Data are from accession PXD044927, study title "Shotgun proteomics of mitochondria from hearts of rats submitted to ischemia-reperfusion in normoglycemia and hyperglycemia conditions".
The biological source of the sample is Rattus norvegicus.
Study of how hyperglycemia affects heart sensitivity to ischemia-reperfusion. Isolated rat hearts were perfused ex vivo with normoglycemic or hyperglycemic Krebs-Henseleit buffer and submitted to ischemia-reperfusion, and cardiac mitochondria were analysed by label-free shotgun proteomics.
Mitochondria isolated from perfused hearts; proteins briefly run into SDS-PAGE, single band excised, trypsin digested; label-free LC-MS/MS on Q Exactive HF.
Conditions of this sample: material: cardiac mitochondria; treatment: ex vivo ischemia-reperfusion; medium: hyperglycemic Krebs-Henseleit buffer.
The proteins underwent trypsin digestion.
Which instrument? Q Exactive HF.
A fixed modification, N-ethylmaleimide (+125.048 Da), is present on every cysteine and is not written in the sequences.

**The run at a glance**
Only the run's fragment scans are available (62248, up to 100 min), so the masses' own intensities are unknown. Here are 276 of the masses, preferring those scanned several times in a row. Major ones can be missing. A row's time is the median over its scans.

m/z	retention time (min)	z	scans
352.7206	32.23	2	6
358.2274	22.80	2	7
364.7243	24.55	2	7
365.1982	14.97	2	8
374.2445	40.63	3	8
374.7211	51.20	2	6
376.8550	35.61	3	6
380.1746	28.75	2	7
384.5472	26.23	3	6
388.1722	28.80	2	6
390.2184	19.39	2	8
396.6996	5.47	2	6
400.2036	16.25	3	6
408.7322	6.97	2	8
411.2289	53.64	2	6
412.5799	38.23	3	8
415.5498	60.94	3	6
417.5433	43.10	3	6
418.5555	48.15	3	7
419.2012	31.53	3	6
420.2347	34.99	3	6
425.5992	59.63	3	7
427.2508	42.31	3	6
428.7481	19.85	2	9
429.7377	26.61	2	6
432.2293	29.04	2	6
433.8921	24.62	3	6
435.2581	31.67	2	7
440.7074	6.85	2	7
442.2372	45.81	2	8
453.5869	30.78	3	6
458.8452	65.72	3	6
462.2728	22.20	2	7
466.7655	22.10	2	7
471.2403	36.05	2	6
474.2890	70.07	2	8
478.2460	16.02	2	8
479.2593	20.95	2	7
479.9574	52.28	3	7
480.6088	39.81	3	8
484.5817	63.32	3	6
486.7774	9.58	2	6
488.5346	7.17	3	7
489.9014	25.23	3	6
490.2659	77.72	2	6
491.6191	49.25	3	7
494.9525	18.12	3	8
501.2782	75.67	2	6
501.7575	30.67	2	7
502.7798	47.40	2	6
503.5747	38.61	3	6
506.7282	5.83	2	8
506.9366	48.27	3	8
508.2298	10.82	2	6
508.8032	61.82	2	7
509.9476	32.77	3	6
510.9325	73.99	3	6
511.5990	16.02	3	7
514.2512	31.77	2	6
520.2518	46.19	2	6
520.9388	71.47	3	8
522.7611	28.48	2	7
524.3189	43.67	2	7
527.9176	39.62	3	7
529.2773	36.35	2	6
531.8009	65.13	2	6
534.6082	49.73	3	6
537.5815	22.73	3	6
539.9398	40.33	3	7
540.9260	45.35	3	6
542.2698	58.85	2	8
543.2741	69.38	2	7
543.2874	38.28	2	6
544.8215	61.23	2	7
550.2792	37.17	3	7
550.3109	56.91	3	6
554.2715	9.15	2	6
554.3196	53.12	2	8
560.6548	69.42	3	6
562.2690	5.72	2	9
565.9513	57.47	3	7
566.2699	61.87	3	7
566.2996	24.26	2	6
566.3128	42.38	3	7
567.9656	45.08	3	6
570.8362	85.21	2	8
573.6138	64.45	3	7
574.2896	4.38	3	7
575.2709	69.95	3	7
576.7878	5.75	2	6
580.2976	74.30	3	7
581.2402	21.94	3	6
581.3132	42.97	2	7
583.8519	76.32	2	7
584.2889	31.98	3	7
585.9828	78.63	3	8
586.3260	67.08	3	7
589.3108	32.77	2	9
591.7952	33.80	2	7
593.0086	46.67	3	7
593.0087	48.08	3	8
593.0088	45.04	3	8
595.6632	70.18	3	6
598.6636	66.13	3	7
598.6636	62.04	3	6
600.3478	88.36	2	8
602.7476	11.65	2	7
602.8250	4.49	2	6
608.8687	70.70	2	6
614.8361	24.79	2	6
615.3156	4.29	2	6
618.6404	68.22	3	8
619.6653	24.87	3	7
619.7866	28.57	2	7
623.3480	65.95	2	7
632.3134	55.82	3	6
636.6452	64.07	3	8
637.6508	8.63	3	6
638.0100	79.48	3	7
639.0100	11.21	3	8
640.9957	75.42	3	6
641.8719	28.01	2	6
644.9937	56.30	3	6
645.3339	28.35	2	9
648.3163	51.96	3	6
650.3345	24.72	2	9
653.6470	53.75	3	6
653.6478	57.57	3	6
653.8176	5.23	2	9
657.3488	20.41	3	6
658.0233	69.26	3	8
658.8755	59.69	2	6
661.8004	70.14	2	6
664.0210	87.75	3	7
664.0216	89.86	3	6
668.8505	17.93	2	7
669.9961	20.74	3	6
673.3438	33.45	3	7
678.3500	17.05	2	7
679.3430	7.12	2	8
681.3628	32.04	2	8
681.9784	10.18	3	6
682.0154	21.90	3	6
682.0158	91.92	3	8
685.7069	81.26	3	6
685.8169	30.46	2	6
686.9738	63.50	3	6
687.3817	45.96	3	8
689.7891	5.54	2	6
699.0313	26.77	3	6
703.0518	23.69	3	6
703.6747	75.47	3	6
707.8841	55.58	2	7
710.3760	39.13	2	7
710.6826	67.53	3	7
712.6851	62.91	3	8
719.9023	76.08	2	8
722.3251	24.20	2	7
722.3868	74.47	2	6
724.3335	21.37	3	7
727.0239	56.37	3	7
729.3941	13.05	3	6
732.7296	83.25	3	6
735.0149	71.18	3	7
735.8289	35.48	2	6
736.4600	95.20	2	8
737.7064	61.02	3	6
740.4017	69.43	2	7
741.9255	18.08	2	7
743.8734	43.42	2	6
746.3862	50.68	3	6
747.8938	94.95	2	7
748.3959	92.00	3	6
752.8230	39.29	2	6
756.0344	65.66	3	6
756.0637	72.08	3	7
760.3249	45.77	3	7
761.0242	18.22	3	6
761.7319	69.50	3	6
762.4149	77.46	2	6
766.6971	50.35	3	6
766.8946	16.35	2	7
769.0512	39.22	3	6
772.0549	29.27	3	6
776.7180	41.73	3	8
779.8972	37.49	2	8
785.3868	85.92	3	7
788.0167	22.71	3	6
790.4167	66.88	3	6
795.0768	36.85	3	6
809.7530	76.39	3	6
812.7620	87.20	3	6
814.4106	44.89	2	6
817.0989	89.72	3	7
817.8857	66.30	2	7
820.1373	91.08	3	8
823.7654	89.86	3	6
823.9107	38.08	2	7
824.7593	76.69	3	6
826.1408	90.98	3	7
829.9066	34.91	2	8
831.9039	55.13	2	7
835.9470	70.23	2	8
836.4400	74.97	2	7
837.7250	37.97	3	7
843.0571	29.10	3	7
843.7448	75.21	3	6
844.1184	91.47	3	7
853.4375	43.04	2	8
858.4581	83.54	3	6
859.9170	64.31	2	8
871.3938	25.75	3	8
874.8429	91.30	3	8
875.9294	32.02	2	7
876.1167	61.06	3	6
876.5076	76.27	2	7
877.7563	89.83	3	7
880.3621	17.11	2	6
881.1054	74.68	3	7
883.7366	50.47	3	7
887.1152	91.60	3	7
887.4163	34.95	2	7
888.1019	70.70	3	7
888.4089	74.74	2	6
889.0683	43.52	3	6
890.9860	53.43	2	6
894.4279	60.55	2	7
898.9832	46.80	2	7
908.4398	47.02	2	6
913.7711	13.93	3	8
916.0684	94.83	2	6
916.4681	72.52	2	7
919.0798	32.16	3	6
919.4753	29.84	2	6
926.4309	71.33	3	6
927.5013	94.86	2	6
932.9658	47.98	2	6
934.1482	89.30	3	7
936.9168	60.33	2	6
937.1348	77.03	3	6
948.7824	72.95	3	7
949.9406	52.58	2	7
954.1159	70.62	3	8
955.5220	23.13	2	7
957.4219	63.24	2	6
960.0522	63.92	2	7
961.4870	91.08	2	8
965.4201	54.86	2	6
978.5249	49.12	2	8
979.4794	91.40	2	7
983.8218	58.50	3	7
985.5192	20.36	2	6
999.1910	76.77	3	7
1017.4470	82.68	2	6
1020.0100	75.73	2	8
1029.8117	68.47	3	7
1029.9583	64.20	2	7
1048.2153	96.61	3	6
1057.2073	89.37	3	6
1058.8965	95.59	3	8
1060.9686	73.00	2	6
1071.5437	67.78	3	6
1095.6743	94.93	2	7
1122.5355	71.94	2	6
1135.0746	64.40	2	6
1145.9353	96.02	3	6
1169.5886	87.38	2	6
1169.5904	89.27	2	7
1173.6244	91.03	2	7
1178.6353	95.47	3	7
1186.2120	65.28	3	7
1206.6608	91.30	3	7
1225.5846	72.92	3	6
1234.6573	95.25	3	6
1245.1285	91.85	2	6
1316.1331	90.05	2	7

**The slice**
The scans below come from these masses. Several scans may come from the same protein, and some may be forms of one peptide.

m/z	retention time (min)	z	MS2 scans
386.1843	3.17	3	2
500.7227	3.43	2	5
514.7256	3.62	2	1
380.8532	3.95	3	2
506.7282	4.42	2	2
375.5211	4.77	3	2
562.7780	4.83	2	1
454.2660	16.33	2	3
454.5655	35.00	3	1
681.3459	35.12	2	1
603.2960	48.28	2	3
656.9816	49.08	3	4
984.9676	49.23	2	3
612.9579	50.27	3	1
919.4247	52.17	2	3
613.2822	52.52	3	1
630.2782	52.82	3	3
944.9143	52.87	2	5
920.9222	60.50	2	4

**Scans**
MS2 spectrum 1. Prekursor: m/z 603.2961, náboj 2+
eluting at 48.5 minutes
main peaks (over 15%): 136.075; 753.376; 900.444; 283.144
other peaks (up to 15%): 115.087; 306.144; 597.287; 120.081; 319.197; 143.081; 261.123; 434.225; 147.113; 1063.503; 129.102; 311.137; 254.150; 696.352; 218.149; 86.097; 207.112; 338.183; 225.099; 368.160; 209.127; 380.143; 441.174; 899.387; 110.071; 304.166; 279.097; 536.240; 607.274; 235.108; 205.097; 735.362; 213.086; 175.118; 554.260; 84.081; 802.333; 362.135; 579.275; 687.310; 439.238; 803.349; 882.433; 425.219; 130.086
Putative peptide: AAYFGVYDTAK
Match confidence: 99%
From: ADP/ATP translocase 1 (Slc25a4, Q05962)
Ions assigned:
84.081,imm. K-17
115.087,a(2)
120.081,imm. F
129.102,y(1)-18
130.086,y(1)-17
136.075,imm. Y
143.081,b(2)
147.113,y(1)
205.097,FG internal
207.112,AY-28 internal
218.149,y(2)
235.108,AY internal
279.097,YD internal
283.144,YF-28 internal
304.166,FGV internal
306.144,b(3)
311.137,YF internal
319.197,y(3)
362.135,YDT-18 internal
368.160,YFG internal
380.143,YDT internal
434.225,y(4)
579.275,y(5)-18
597.287,y(5)
696.352,y(6)
735.362,y(7)-18
753.376,y(7)
882.433,y(8)-18
900.444,y(8)
1063.503,y(9)

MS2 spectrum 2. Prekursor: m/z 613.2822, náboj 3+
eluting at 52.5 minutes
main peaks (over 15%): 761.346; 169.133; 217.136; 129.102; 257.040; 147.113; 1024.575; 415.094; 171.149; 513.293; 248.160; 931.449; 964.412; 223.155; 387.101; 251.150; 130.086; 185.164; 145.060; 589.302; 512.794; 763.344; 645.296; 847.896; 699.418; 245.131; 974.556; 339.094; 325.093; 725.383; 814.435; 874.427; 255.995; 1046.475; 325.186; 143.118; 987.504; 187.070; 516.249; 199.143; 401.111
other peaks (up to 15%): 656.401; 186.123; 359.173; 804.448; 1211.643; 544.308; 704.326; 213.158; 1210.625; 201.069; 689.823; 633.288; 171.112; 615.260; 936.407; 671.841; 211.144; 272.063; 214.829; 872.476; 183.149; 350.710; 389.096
Putative peptide: GSSQREFN[+0.9840]GLGDCLTK
Match confidence: 99%
From: ADP/ATP translocase 1 (Slc25a4, Q05962)
Ions assigned:
129.102,y(1)-18
130.086,y(1)-17
145.060,b(2)
147.113,y(1)
248.160,y(2)
401.111,GDC internal
516.249,b(5)
589.302,y(4)
645.296,b(6)
704.326,y(5)
761.346,y(6)
874.427,y(7)
931.449,y(8)
936.407,a(9)
964.412,b(9)
1046.475,y(9)

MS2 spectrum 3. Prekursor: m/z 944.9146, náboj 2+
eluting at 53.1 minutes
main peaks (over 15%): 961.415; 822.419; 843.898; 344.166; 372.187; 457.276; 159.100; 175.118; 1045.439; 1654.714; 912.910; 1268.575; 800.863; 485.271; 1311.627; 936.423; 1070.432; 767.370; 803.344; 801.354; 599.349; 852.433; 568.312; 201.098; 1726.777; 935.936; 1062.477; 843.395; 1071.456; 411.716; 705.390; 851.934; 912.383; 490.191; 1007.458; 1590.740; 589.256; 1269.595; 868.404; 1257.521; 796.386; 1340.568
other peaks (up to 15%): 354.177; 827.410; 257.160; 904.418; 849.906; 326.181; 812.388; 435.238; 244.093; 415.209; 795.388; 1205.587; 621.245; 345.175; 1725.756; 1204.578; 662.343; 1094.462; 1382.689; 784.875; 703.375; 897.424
Putative peptide: KGADIM[+15.9949]YTGTVDCW[+31.9898]R
Match confidence: 30%
From: ADP/ATP translocase 1 (Slc25a4, Q05962), if the peptide is right
Ions assigned:
175.118,y(1)
257.160,b(3)
354.177,b(4)-18
372.187,b(4)
457.276,a(5)
485.271,b(5)
568.312,b(6)-64
621.245,y(3)
912.910,prec-64^2+
1094.462,y(8)
1204.578,b(12)-64
1205.587,b(12)-64 isotope
1257.521,y(9)
1268.575,b(12)

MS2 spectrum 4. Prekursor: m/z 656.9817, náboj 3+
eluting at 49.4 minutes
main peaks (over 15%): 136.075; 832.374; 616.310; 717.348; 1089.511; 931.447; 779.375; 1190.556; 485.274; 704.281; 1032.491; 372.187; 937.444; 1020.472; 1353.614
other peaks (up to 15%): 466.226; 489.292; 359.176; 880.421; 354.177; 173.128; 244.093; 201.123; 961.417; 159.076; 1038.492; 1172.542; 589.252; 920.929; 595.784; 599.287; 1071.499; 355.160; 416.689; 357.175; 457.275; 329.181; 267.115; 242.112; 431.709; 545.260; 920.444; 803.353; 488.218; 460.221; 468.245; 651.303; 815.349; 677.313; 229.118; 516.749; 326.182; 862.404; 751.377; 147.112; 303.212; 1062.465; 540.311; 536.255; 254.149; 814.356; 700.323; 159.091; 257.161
Putative peptide: KGADIMYTGTVDCWRK
Match confidence: 99%
From: ADP/ATP translocase 1 (Slc25a4, Q05962)
Ions assigned:
136.075,imm. Y
147.112,y(1)
159.076,TG internal
159.091,imm. W
173.128,TV-28 internal
201.123,TV internal
229.118,DI internal
244.093,GAD internal
257.161,b(3)
303.212,y(2)
354.177,b(4)-18
355.160,b(4)-17
357.175,GADI internal
359.176,y(4)^2+
372.187,b(4)
416.689,y(5)^2+
431.709,b(8)-18^2+
457.275,a(5)
460.221,b(9)-18^2+
466.226,y(6)^2+
468.245,b(5)-17
485.274,b(5)
489.292,y(3)
516.749,y(7)^2+
536.255,y(8)-18^2+
545.260,y(8)^2+
595.784,y(9)^2+
599.287,b(6)-17
616.310,b(6)
651.303,prec-17^3+
677.313,y(10)^2+
700.323,y(4)-17
717.348,y(4)
751.377,a(7)
779.375,b(7)
814.356,y(5)-18
815.349,y(5)-17
832.374,y(5)
862.404,b(8)-18
880.421,b(8)
920.929,y(15)^2+
931.447,y(6)
937.444,b(9)
1020.472,b(10)-18
1032.491,y(7)
1038.492,b(10)
1071.499,y(8)-18
1089.511,y(8)
1172.542,y(9)-18
1190.556,y(9)
1353.614,y(10)

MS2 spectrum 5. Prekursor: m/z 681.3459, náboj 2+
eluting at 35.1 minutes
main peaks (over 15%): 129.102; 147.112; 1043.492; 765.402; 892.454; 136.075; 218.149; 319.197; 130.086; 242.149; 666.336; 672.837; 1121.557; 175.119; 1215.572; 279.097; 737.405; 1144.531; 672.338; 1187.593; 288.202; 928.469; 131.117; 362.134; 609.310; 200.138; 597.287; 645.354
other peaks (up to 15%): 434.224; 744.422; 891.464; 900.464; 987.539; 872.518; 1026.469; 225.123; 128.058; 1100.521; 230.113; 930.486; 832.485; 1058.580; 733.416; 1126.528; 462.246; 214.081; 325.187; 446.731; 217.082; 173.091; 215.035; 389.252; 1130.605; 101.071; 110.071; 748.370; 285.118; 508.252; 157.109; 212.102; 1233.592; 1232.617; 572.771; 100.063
Against scan 1, this peptide measures about 156.10 Da heavier. The peaks in common include that scan's y(1), y(2), y(3), y(4) and y(5). Moved by the same mass: scan 1's b(3) to 462.246 (b(4) here).
Putative peptide: RAAYFGVYDTAK
Match confidence: 99%
From: ADP/ATP translocase 1 (Slc25a4, Q05962)
Ions assigned:
129.102,y(1)-18
130.086,y(1)-17
136.075,imm. Y
147.112,y(1)
173.091,TA internal
200.138,y(2)-18
217.082,DT internal
218.149,y(2)
279.097,YD internal
319.197,y(3)
434.224,y(4)
462.246,b(4)
572.771,b(10)^2+
597.287,y(5)
609.310,b(5)
666.336,b(6)
672.338,prec-18^2+
672.837,prec-17^2+
737.405,a(7)
748.370,b(7)-17
765.402,b(7)
900.464,a(8)
928.469,b(8)
1026.469,b(9)-17
1043.492,b(9)
1126.528,b(10)-18
1144.531,b(10)
1215.572,b(11)

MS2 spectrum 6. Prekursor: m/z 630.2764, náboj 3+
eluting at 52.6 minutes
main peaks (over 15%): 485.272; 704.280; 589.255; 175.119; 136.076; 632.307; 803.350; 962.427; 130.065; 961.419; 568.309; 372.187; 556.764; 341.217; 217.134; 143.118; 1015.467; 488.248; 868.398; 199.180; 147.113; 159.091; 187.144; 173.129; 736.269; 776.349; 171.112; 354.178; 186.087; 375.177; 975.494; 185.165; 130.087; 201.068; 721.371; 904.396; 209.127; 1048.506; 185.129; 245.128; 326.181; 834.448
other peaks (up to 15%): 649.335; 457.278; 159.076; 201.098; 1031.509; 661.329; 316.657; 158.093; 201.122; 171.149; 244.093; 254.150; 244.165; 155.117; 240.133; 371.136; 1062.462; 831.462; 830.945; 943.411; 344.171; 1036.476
Putative peptide: not identified

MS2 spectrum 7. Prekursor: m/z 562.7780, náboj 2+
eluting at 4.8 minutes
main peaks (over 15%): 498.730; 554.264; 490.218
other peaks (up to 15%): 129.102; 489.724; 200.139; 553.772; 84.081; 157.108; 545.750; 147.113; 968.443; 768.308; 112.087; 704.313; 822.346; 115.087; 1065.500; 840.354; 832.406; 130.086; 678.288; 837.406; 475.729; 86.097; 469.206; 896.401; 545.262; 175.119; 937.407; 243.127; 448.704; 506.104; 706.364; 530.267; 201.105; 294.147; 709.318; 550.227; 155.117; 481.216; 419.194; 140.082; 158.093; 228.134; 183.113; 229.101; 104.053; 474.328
Putative peptide: RMMMQSGRK
Match confidence: 99%
From: ADP/ATP translocase 1 (Slc25a4, Q05962) (or a close relative)
Ions assigned:
84.081,imm. K-17
104.053,imm. M
112.087,imm. R-17
129.102,y(1)-18
130.086,y(1)-17
147.113,y(1)
419.194,b(3)
481.216,b(8)-17^2+
489.724,b(8)^2+
550.227,b(4)
553.772,prec-18^2+
554.264,prec-17^2+
678.288,b(5)
706.364,y(6)
822.346,b(7)
837.406,y(7)
968.443,y(8)

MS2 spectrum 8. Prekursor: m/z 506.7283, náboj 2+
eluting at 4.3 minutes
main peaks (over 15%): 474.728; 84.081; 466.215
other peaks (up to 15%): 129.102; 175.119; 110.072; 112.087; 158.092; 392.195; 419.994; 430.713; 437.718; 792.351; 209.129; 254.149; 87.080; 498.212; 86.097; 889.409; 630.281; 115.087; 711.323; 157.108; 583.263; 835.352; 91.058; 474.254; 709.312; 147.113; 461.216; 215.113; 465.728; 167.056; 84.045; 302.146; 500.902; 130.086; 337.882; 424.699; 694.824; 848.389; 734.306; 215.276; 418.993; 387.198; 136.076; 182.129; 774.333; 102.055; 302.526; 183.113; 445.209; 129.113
Putative peptide: RM[+15.9949]MMQSGR
Match confidence: 70%
Other possibilities: RMMM[+15.9949]QSGR, 10%; RMM[+15.9949]MQSGR, 10%
These differ only in where the modification sits.
From: ADP/ATP translocase 1 (Slc25a4, Q05962) (or a close relative)
Ions assigned (top candidate):
84.045,imm. Q-17
112.087,imm. R-17
129.113,a(1)
157.108,y(1)-18
158.092,y(1)-17
175.119,y(1)
215.113,y(2)-17
302.146,y(3)-17
474.728,prec-64^2+
498.212,prec-17^2+
630.281,b(5)-64
709.312,y(6)
774.333,b(7)-64
792.351,y(7)-64

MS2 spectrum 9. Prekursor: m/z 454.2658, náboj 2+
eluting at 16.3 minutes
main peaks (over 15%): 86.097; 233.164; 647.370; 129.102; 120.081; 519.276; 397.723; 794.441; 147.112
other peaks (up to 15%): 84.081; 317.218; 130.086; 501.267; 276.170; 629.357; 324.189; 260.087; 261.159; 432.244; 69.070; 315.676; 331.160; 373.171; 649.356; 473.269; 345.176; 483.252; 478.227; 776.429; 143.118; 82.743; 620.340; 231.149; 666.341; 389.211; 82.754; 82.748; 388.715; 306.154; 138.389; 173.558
Putative peptide: IFKSDGLK
Match confidence: 99%
From: ADP/ATP translocase 1 (Slc25a4, Q05962)
Ions assigned:
84.081,imm. K-17
86.097,imm. L/I
120.081,imm. F
129.102,y(1)-18
130.086,y(1)-17
147.112,y(1)
233.164,a(2)
260.087,SDG internal
261.159,b(2)
276.170,FK internal
315.676,y(6)-17^2+
317.218,y(3)
324.189,y(6)^2+
331.160,KSD internal
373.171,SDGL internal
388.715,y(7)-18^2+
389.211,y(7)-17^2+
397.723,y(7)^2+
432.244,y(4)
478.227,FKSD internal
501.267,y(5)-18
519.276,y(5)
629.357,y(6)-18
647.370,y(6)
776.429,y(7)-18
794.441,y(7)

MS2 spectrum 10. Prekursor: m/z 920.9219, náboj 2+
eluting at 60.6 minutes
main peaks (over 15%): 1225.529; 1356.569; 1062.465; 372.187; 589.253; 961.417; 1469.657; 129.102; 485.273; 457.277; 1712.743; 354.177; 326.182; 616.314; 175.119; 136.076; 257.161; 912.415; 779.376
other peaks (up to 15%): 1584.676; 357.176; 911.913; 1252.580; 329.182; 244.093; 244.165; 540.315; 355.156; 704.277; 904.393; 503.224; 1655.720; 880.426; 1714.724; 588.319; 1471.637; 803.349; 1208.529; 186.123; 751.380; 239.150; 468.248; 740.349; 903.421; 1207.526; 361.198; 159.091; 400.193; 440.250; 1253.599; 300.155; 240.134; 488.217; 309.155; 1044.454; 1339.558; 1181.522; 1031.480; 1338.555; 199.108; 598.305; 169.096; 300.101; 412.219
Relative to scan 4, this peptide measures about 128.09 Da lighter. Shared peaks include scan 4's b(3), b(4), b(5), b(6), b(7) and b(8). Shifted by that mass: scan 4's y(2) to 175.119 (y(1) here), y(3) to 361.198 (y(2) here), y(4) to 589.253 (y(3) here), y(5) to 704.277 (y(4) here), y(6) to 803.349 (y(5) here).
Putative peptide: KGADIMYTGTVDCWR
Match confidence: 99%
From: ADP/ATP translocase 1 (Slc25a4, Q05962)
Ions assigned:
136.076,imm. Y
159.091,imm. W
169.096,b(2)-17
175.119,y(1)
186.123,b(2)
239.150,b(3)-18
240.134,b(3)-17
244.093,GAD internal
257.161,b(3)
300.155,ADI internal
354.177,b(4)-18
355.156,b(4)-17
357.176,GADI internal
361.198,y(2)
372.187,b(4)
457.277,a(5)
468.248,b(5)-17
485.273,b(5)
588.319,a(6)
589.253,y(3)
598.305,b(6)-18
616.314,b(6)
704.277,y(4)
751.380,a(7)
779.376,b(7)
803.349,y(5)
880.426,b(8)
904.393,y(6)
911.913,prec-18^2+
912.415,prec-17^2+
961.417,y(7)
1044.454,y(8)-18
1062.465,y(8)
1207.526,y(9)-18
1208.529,y(9)-18 isotope
1225.529,y(9)
1252.580,b(12)
1338.555,y(10)-18
1339.558,y(10)-17
1356.569,y(10)
1469.657,y(11)
1584.676,y(12)
1655.720,y(13)
1712.743,y(14)

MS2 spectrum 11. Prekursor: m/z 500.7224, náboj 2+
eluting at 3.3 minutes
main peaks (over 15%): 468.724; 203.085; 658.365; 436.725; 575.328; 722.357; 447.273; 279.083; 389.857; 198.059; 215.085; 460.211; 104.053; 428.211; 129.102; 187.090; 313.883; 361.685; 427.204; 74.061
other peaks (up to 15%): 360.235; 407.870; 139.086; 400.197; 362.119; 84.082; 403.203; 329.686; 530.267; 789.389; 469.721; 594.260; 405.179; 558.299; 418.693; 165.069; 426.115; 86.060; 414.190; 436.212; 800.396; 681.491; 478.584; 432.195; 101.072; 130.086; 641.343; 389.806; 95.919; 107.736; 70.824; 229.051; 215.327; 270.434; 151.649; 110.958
Putative peptide: M[+15.9949]MM[+15.9949]QSGRK
Match confidence: 90%
Other possibilities: MM[+15.9949]M[+15.9949]QSGRK, 5%
These differ only in where the modification sits.
From: ADP/ATP translocase 1 (Slc25a4, Q05962) (or a close relative)
Ions assigned (top candidate):
84.082,imm. K-17
101.072,imm. Q
104.053,imm. M
129.102,y(1)-18
130.086,y(1)-17
215.085,b(2)-64
279.083,b(2)
329.686,y(6)-64^2+
360.235,y(3)
361.685,y(6)^2+
362.119,b(3)-64
418.693,y(7)-17^2+
426.115,b(3)
427.204,y(7)^2+
447.273,y(4)
468.724,prec-64^2+
558.299,y(5)-17
575.328,y(5)
658.365,y(6)-64
722.357,y(6)

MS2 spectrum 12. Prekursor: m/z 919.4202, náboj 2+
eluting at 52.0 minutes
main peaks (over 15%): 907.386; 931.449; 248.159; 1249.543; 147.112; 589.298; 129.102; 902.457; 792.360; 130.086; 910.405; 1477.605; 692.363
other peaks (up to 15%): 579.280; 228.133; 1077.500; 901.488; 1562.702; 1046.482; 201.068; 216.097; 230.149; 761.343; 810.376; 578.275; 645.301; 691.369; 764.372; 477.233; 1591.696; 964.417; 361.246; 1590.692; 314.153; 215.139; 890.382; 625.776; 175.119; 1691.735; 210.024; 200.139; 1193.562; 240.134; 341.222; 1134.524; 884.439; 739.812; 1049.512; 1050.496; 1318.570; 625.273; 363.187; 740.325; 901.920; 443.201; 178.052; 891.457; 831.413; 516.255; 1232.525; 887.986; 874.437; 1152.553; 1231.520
The same neutral mass as scan 2, in a different charge state. The peaks in common include that scan's b(9), y(1), y(2), y(4), y(6), y(7), y(8) and y(9).
Putative peptide: GSSQREFN[+0.9840]GLGDCLTK
Match confidence: 99%
From: ADP/ATP translocase 1 (Slc25a4, Q05962)
Ions assigned:
129.102,y(1)-18
130.086,y(1)-17
147.112,y(1)
215.139,LT internal
216.097,SQ internal
228.133,GLG internal
230.149,y(2)-18
248.159,y(2)
361.246,y(3)
516.255,b(5)
589.298,y(4)
625.273,b(12)^2+
625.776,b(12)^2+ isotope
645.301,b(6)
761.343,y(6)
764.372,a(7)
792.360,b(7)
874.437,y(7)
907.386,b(8)
910.405,prec-18^2+
931.449,y(8)
964.417,b(9)
1046.482,y(9)
1077.500,b(10)
1134.524,b(11)
1193.562,y(10)
1231.520,b(12)-18
1232.525,b(12)-17
1249.543,b(12)
1477.605,b(13)
1562.702,a(14)
1590.692,b(14)
1591.696,b(14) isotope
1691.735,b(15)

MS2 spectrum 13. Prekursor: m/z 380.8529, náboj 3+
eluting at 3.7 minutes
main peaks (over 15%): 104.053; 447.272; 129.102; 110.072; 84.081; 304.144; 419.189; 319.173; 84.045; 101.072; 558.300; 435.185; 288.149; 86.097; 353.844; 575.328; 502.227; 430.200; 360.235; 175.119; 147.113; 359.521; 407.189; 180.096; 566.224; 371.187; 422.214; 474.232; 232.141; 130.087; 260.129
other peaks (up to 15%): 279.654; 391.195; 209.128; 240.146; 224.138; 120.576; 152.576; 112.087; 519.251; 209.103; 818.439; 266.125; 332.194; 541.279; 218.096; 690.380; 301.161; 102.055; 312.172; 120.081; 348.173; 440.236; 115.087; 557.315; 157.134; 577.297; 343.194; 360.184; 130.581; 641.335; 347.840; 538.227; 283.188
Putative peptide: RM[+15.9949]MMQSGRK
Match confidence: 40%
Other possibilities: RMM[+15.9949]MQSGRK, 35%; RMMM[+15.9949]QSGRK, 25%
These differ only in where the modification sits.
From: ADP/ATP translocase 1 (Slc25a4, Q05962) (or a close relative)
Ions assigned (top candidate):
84.045,imm. Q-17
84.081,imm. K-17
101.072,imm. Q
104.053,imm. M
112.087,imm. R-17
129.102,y(1)-18
130.087,y(1)-17
147.113,y(1)
152.576,b(2)^2+
218.096,b(3)^2+
224.138,y(4)^2+
240.146,b(2)-64
279.654,y(5)-17^2+
301.161,SGR internal
304.144,b(2)
359.521,prec-64^3+
360.235,y(3)
371.187,b(3)-64
407.189,a(3)
435.185,b(3)
447.272,y(4)
502.227,b(4)-64
538.227,a(4)
557.315,y(5)-18
558.300,y(5)-17
566.224,b(4)
575.328,y(5)

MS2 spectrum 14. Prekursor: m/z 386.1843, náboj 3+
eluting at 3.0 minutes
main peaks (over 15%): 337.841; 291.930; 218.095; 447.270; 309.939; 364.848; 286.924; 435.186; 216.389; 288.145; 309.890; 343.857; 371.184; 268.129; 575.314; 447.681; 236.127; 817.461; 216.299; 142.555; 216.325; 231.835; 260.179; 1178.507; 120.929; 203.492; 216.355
Putative peptide: RMM[+15.9949]M[+15.9949]QSGRK
Match confidence: 75%
Other possibilities: RM[+15.9949]MM[+15.9949]QSGRK, 15%
These differ only in where the modification sits.
From: ADP/ATP translocase 1 (Slc25a4, Q05962) (or a close relative)
Ions assigned (top candidate):
218.095,b(3)^2+
288.145,b(2)
371.184,b(3)-64
435.186,b(3)
447.270,y(4)

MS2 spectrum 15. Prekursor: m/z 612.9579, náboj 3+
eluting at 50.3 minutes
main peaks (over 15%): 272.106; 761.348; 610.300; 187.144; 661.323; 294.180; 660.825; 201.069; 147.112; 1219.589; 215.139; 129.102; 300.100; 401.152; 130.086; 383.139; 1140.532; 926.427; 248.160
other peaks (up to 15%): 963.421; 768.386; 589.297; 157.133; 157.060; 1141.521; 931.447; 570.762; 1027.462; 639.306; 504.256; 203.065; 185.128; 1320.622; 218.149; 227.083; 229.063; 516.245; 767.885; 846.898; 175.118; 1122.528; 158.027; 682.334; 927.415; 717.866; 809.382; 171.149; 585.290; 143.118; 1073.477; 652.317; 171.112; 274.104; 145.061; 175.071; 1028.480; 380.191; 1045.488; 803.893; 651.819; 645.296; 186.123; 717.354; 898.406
Relative to scan 2, this peptide measures about 0.97 Da lighter. The peaks in common include that scan's b(2), b(5), b(6), y(1), y(2), y(4), y(6) and y(8). Moved by the same mass: scan 2's b(9) to 963.421, y(9) to 1045.488.
Putative peptide: GSSQREFNGLGDCLTK
Match confidence: 99%
From: ADP/ATP translocase 1 (Slc25a4, Q05962)
Ions assigned:
129.102,y(1)-18
130.086,y(1)-17
145.061,b(2)
147.112,y(1)
248.160,y(2)
516.245,b(5)
589.297,y(4)
645.296,b(6)
761.348,y(6)
846.898,y(14)^2+
931.447,y(8)
963.421,b(9)
1027.462,y(9)-18
1028.480,y(9)-17
1045.488,y(9)

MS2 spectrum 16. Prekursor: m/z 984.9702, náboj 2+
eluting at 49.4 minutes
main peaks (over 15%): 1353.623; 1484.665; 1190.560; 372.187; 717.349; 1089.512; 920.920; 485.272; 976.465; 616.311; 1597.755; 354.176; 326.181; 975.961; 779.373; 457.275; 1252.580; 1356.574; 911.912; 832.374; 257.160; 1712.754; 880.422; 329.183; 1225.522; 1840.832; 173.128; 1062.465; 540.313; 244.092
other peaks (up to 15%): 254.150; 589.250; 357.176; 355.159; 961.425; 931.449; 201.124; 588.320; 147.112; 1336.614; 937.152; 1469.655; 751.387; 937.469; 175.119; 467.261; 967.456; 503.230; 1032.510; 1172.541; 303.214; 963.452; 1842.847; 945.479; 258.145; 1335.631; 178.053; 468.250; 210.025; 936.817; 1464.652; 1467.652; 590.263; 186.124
Same neutral mass as scan 4, in a different charge state and at about the same time. Shared peaks include that scan's y(2), y(4), y(5), y(6), y(8), y(9), y(10) and y(15)^2+.
Putative peptide: KGADIMYTGTVDCWRK
Match confidence: 99%
From: ADP/ATP translocase 1 (Slc25a4, Q05962)
Ions assigned:
147.112,y(1)
173.128,TV-28 internal
186.124,b(2)
201.124,TV internal
244.092,GAD internal
257.160,b(3)
258.145,GTV internal
303.214,y(2)
354.176,b(4)-18
355.159,b(4)-17
357.176,GADI internal
372.187,b(4)
457.275,a(5)
467.261,b(5)-18
485.272,b(5)
588.320,a(6)
616.311,b(6)
717.349,y(4)
779.373,b(7)
832.374,y(5)
880.422,b(8)
911.912,b(15)^2+
920.920,y(15)^2+
931.449,y(6)
975.961,prec-18^2+
976.465,prec-18^2+ isotope
1089.512,y(8)
1172.541,y(9)-18
1190.560,y(9)
1252.580,b(12)
1353.623,y(10)
1484.665,y(11)
1597.755,y(12)
1840.832,y(15)

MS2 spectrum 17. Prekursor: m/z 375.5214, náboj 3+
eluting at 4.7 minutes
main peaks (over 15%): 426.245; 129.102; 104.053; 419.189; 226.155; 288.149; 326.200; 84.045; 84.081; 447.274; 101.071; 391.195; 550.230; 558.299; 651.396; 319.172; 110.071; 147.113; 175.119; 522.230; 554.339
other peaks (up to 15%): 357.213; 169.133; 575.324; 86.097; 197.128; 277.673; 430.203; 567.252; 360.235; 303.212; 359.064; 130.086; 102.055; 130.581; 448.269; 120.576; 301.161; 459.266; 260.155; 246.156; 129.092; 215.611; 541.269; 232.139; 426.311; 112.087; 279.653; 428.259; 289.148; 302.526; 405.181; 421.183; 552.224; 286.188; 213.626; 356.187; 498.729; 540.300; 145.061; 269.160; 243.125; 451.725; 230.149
Same neutral mass as scan 7, in a different charge state and at about the same time. Shared peaks include that scan's b(3), b(4) and y(1).
Putative peptide: RMMMQSGRK
Match confidence: 99%
From: ADP/ATP translocase 1 (Slc25a4, Q05962) (or a close relative)
Ions assigned:
84.045,imm. Q-17
84.081,imm. K-17
101.071,imm. Q
104.053,imm. M
112.087,imm. R-17
129.102,y(1)-18
130.086,y(1)-17
147.113,y(1)
260.155,a(2)
279.653,y(5)-17^2+
286.188,y(2)-17
288.149,b(2)
301.161,SGR internal
303.212,y(2)
360.235,y(3)
391.195,a(3)
419.189,b(3)
550.230,b(4)
558.299,y(5)-17
575.324,y(5)

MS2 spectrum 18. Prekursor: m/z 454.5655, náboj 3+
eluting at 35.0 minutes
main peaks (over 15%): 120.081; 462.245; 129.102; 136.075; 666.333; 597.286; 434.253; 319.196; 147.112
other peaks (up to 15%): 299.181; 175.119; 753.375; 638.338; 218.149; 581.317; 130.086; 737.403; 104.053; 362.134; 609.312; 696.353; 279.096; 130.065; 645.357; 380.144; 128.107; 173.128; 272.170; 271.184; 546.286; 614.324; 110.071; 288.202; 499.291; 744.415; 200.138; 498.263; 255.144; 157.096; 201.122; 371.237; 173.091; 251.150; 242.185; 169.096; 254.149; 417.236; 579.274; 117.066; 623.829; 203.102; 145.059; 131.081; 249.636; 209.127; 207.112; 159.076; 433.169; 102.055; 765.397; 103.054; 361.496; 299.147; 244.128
The same neutral mass as scan 5, at another charge and at about the same time. The peaks in common include that scan's b(4), b(5), b(6), b(7), y(1), y(2), y(3) and y(5).
Putative peptide: RAAYFGVYDTAK
Match confidence: 99%
From: ADP/ATP translocase 1 (Slc25a4, Q05962)
Ions assigned:
120.081,imm. F
129.102,y(1)-18
130.086,y(1)-17
136.075,imm. Y
147.112,y(1)
157.096,GV internal
173.091,TA internal
200.138,y(2)-18
201.122,y(2)-17
218.149,y(2)
271.184,a(3)
279.096,YD internal
299.147,y(5)^2+
299.181,b(3)
319.196,y(3)
362.134,YDT-18 internal
380.144,YDT internal
434.253,a(4)
462.245,b(4)
579.274,y(5)-18
581.317,a(5)
597.286,y(5)
609.312,b(5)
638.338,a(6)
666.333,b(6)
696.353,y(6)
737.403,a(7)
753.375,y(7)
765.397,b(7)

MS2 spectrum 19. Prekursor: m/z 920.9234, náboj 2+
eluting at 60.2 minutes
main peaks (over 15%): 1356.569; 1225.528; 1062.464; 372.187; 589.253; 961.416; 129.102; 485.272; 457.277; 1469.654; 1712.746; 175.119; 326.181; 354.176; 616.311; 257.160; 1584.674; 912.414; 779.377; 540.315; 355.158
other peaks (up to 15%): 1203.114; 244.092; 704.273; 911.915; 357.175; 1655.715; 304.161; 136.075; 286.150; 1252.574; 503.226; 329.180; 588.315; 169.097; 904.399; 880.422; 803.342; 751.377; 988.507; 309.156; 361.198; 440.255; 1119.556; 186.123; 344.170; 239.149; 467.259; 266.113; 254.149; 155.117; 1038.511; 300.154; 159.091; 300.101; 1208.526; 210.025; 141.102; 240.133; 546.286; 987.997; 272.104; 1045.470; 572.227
The same precursor as scan 10 and at about the same time. Shared peaks include that scan's y(7), y(8), y(9), y(10), y(11), y(12), y(13) and y(14).
Putative peptide: KGADIMYTGTVDCWR
Match confidence: 99%
From: ADP/ATP translocase 1 (Slc25a4, Q05962)
Ions assigned:
136.075,imm. Y
159.091,imm. W
169.097,b(2)-17
175.119,y(1)
186.123,b(2)
239.149,b(3)-18
240.133,b(3)-17
244.092,GAD internal
257.160,b(3)
300.154,ADI internal
344.170,y(2)-17
354.176,b(4)-18
355.158,b(4)-17
357.175,GADI internal
361.198,y(2)
372.187,b(4)
457.277,a(5)
467.259,b(5)-18
485.272,b(5)
572.227,y(3)-17
588.315,a(6)
589.253,y(3)
616.311,b(6)
704.273,y(4)
751.377,a(7)
779.377,b(7)
803.342,y(5)
880.422,b(8)
904.399,y(6)
911.915,prec-18^2+
912.414,prec-17^2+
961.416,y(7)
1062.464,y(8)
1119.556,b(11)-18
1225.528,y(9)
1252.574,b(12)
1356.569,y(10)
1469.654,y(11)
1584.674,y(12)
1655.715,y(13)
1712.746,y(14)

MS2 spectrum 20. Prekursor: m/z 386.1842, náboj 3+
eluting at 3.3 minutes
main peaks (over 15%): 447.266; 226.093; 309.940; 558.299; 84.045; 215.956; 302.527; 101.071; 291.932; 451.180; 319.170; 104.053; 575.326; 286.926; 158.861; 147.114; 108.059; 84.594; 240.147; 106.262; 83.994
Compared with scan 17, the neutral mass is about 31.99 Da heavier. Recurring here: that scan's y(1) and y(5). Shifted by that mass: that scan's b(3) to 451.180.
Putative peptide: RM[+15.9949]M[+15.9949]MQSGRK
Match confidence: 95%
From: ADP/ATP translocase 1 (Slc25a4, Q05962) (or a close relative)
Ions assigned:
84.045,imm. Q-17
101.071,imm. Q
104.053,imm. M
147.114,y(1)
226.093,b(3)^2+
240.147,b(2)-64
447.266,y(4)
451.180,b(3)
558.299,y(5)-17
575.326,y(5)

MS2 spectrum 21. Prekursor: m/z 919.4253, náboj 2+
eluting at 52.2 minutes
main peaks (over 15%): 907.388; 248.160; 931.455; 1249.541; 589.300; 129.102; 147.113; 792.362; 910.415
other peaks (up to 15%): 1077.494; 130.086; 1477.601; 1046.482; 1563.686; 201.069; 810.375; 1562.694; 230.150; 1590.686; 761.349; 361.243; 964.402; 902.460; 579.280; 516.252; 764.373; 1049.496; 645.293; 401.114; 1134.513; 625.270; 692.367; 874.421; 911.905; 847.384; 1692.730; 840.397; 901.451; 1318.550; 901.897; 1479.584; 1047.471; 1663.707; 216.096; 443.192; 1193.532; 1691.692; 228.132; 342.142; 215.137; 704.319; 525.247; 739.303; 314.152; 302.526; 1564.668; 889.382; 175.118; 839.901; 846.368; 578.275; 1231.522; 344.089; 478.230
The same precursor as scan 12 and at about the same time. The peaks in common include that scan's b(14), y(1), y(2), y(3), y(4), y(6), y(8) and y(9).
Putative peptide: GSSQREFN[+0.9840]GLGDCLTK
Match confidence: 99%
From: ADP/ATP translocase 1 (Slc25a4, Q05962)
Ions assigned:
129.102,y(1)-18
130.086,y(1)-17
147.113,y(1)
215.137,LT internal
216.096,SQ internal
228.132,GLG internal
230.150,y(2)-18
248.160,y(2)
342.142,b(4)-18
344.089,DC internal
361.243,y(3)
401.114,GDC internal
443.192,CLT internal
516.252,b(5)
589.300,y(4)
625.270,b(12)^2+
645.293,b(6)
739.303,b(13)^2+
761.349,y(6)
792.362,b(7)
846.368,b(15)^2+
889.382,b(8)-18
907.388,b(8)
910.415,prec-18^2+
931.455,y(8)
964.402,b(9)
1046.482,y(9)
1049.496,a(10)
1077.494,b(10)
1134.513,b(11)
1231.522,b(12)-18
1249.541,b(12)
1477.601,b(13)
1562.694,a(14)
1563.686,a(14) isotope
1590.686,b(14)

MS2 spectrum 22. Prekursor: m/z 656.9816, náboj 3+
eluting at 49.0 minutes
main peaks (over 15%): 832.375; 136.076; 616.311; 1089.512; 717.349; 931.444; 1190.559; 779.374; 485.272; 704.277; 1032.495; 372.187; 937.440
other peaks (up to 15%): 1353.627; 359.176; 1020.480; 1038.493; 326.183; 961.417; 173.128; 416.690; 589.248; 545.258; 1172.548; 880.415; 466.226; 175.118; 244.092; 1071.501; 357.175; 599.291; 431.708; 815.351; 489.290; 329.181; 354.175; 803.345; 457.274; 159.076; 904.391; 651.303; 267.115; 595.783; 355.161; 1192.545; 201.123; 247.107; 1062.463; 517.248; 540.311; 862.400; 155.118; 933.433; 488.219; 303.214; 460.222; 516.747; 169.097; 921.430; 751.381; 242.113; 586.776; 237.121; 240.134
The same precursor as scan 4 and at about the same time. Recurring here: scan 4's y(6)^2+, y(7), y(7)^2+, y(8), y(8)^2+, y(9), y(9)^2+ and y(10).
Putative peptide: KGADIMYTGTVDCWRK
Match confidence: 99%
From: ADP/ATP translocase 1 (Slc25a4, Q05962)
Ions assigned:
136.076,imm. Y
159.076,TG internal
169.097,b(2)-17
173.128,TV-28 internal
201.123,TV internal
240.134,b(3)-17
244.092,GAD internal
303.214,y(2)
354.175,b(4)-18
355.161,b(4)-17
357.175,GADI internal
359.176,y(4)^2+
372.187,b(4)
416.690,y(5)^2+
431.708,b(8)-18^2+
457.274,a(5)
460.222,b(9)-18^2+
466.226,y(6)^2+
485.272,b(5)
489.290,y(3)
516.747,y(7)^2+
517.248,y(7)^2+ isotope
545.258,y(8)^2+
586.776,y(9)-18^2+
595.783,y(9)^2+
599.291,b(6)-17
616.311,b(6)
651.303,prec-17^3+
717.349,y(4)
751.381,a(7)
779.374,b(7)
815.351,y(5)-17
832.375,y(5)
862.400,b(8)-18
880.415,b(8)
931.444,y(6)
937.440,b(9)
1020.480,b(10)-18
1032.495,y(7)
1038.493,b(10)
1071.501,y(8)-18
1089.512,y(8)
1172.548,y(9)-18
1190.559,y(9)
1353.627,y(10)

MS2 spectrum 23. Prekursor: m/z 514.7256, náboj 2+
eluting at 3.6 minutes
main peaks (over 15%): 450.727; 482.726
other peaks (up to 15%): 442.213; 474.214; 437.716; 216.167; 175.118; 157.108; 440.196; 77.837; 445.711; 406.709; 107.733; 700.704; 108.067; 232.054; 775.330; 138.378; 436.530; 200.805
Putative peptide: RMM[+15.9949]M[+15.9949]QSGR
Match confidence: 25%
Other possibilities: RM[+15.9949]MM[+15.9949]QSGR, 20%; RM[+15.9949]M[+15.9949]MQSGR, 15%
These differ only in where the modification sits.
From: ADP/ATP translocase 1 (Slc25a4, Q05962) (or a close relative), if the peptide is right
Ions assigned (top candidate):
157.108,y(1)-18
175.118,y(1)
482.726,prec-64^2+

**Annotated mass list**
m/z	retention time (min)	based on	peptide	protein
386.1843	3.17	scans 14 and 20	RM[+15.9949]M[+15.9949]MQSGRK	Slc25a4 (or a close relative)
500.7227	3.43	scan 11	M[+15.9949]MM[+15.9949]QSGRK (site uncertain)	Slc25a4 (or a close relative)
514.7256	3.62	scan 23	RMM[+15.9949]M[+15.9949]QSGR (only a guess)	Slc25a4 (or a close relative), if the peptide is right
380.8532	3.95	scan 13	RM[+15.9949]MMQSGRK (site uncertain)	Slc25a4 (or a close relative)
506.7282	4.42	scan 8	RM[+15.9949]MMQSGR (site uncertain)	Slc25a4 (or a close relative)
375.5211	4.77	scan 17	RMMMQSGRK	Slc25a4 (or a close relative)
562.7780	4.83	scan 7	RMMMQSGRK	Slc25a4 (or a close relative)
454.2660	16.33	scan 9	IFKSDGLK	Slc25a4
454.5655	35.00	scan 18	RAAYFGVYDTAK	Slc25a4
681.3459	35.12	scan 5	RAAYFGVYDTAK	Slc25a4
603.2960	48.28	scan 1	AAYFGVYDTAK	Slc25a4
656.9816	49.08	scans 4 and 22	KGADIMYTGTVDCWRK	Slc25a4
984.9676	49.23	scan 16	KGADIMYTGTVDCWRK	Slc25a4
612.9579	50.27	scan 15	GSSQREFNGLGDCLTK	Slc25a4
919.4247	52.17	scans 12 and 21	GSSQREFN[+0.9840]GLGDCLTK	Slc25a4
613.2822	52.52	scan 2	GSSQREFN[+0.9840]GLGDCLTK	Slc25a4
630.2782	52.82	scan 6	unassigned	-
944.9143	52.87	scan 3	KGADIM[+15.9949]YTGTVDCW[+31.9898]R (only a guess)	Slc25a4, if the peptide is right
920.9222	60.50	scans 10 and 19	KGADIMYTGTVDCWR	Slc25a4

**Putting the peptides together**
- Scans 1, 2, 4, 5, 7, 8, 9, 10, 11, 12, 13, 14, 15, 16, 17, 18, 19, 20, 21 and 22: 9 peptides of ADP/ATP translocase 1 (Slc25a4, Q05962). These scans cover residues 148-171, 188-199 and 237-260 of its 298 residues. 3 of the peptides could also come from a close relative. Scans 3 and 23 may belong here too.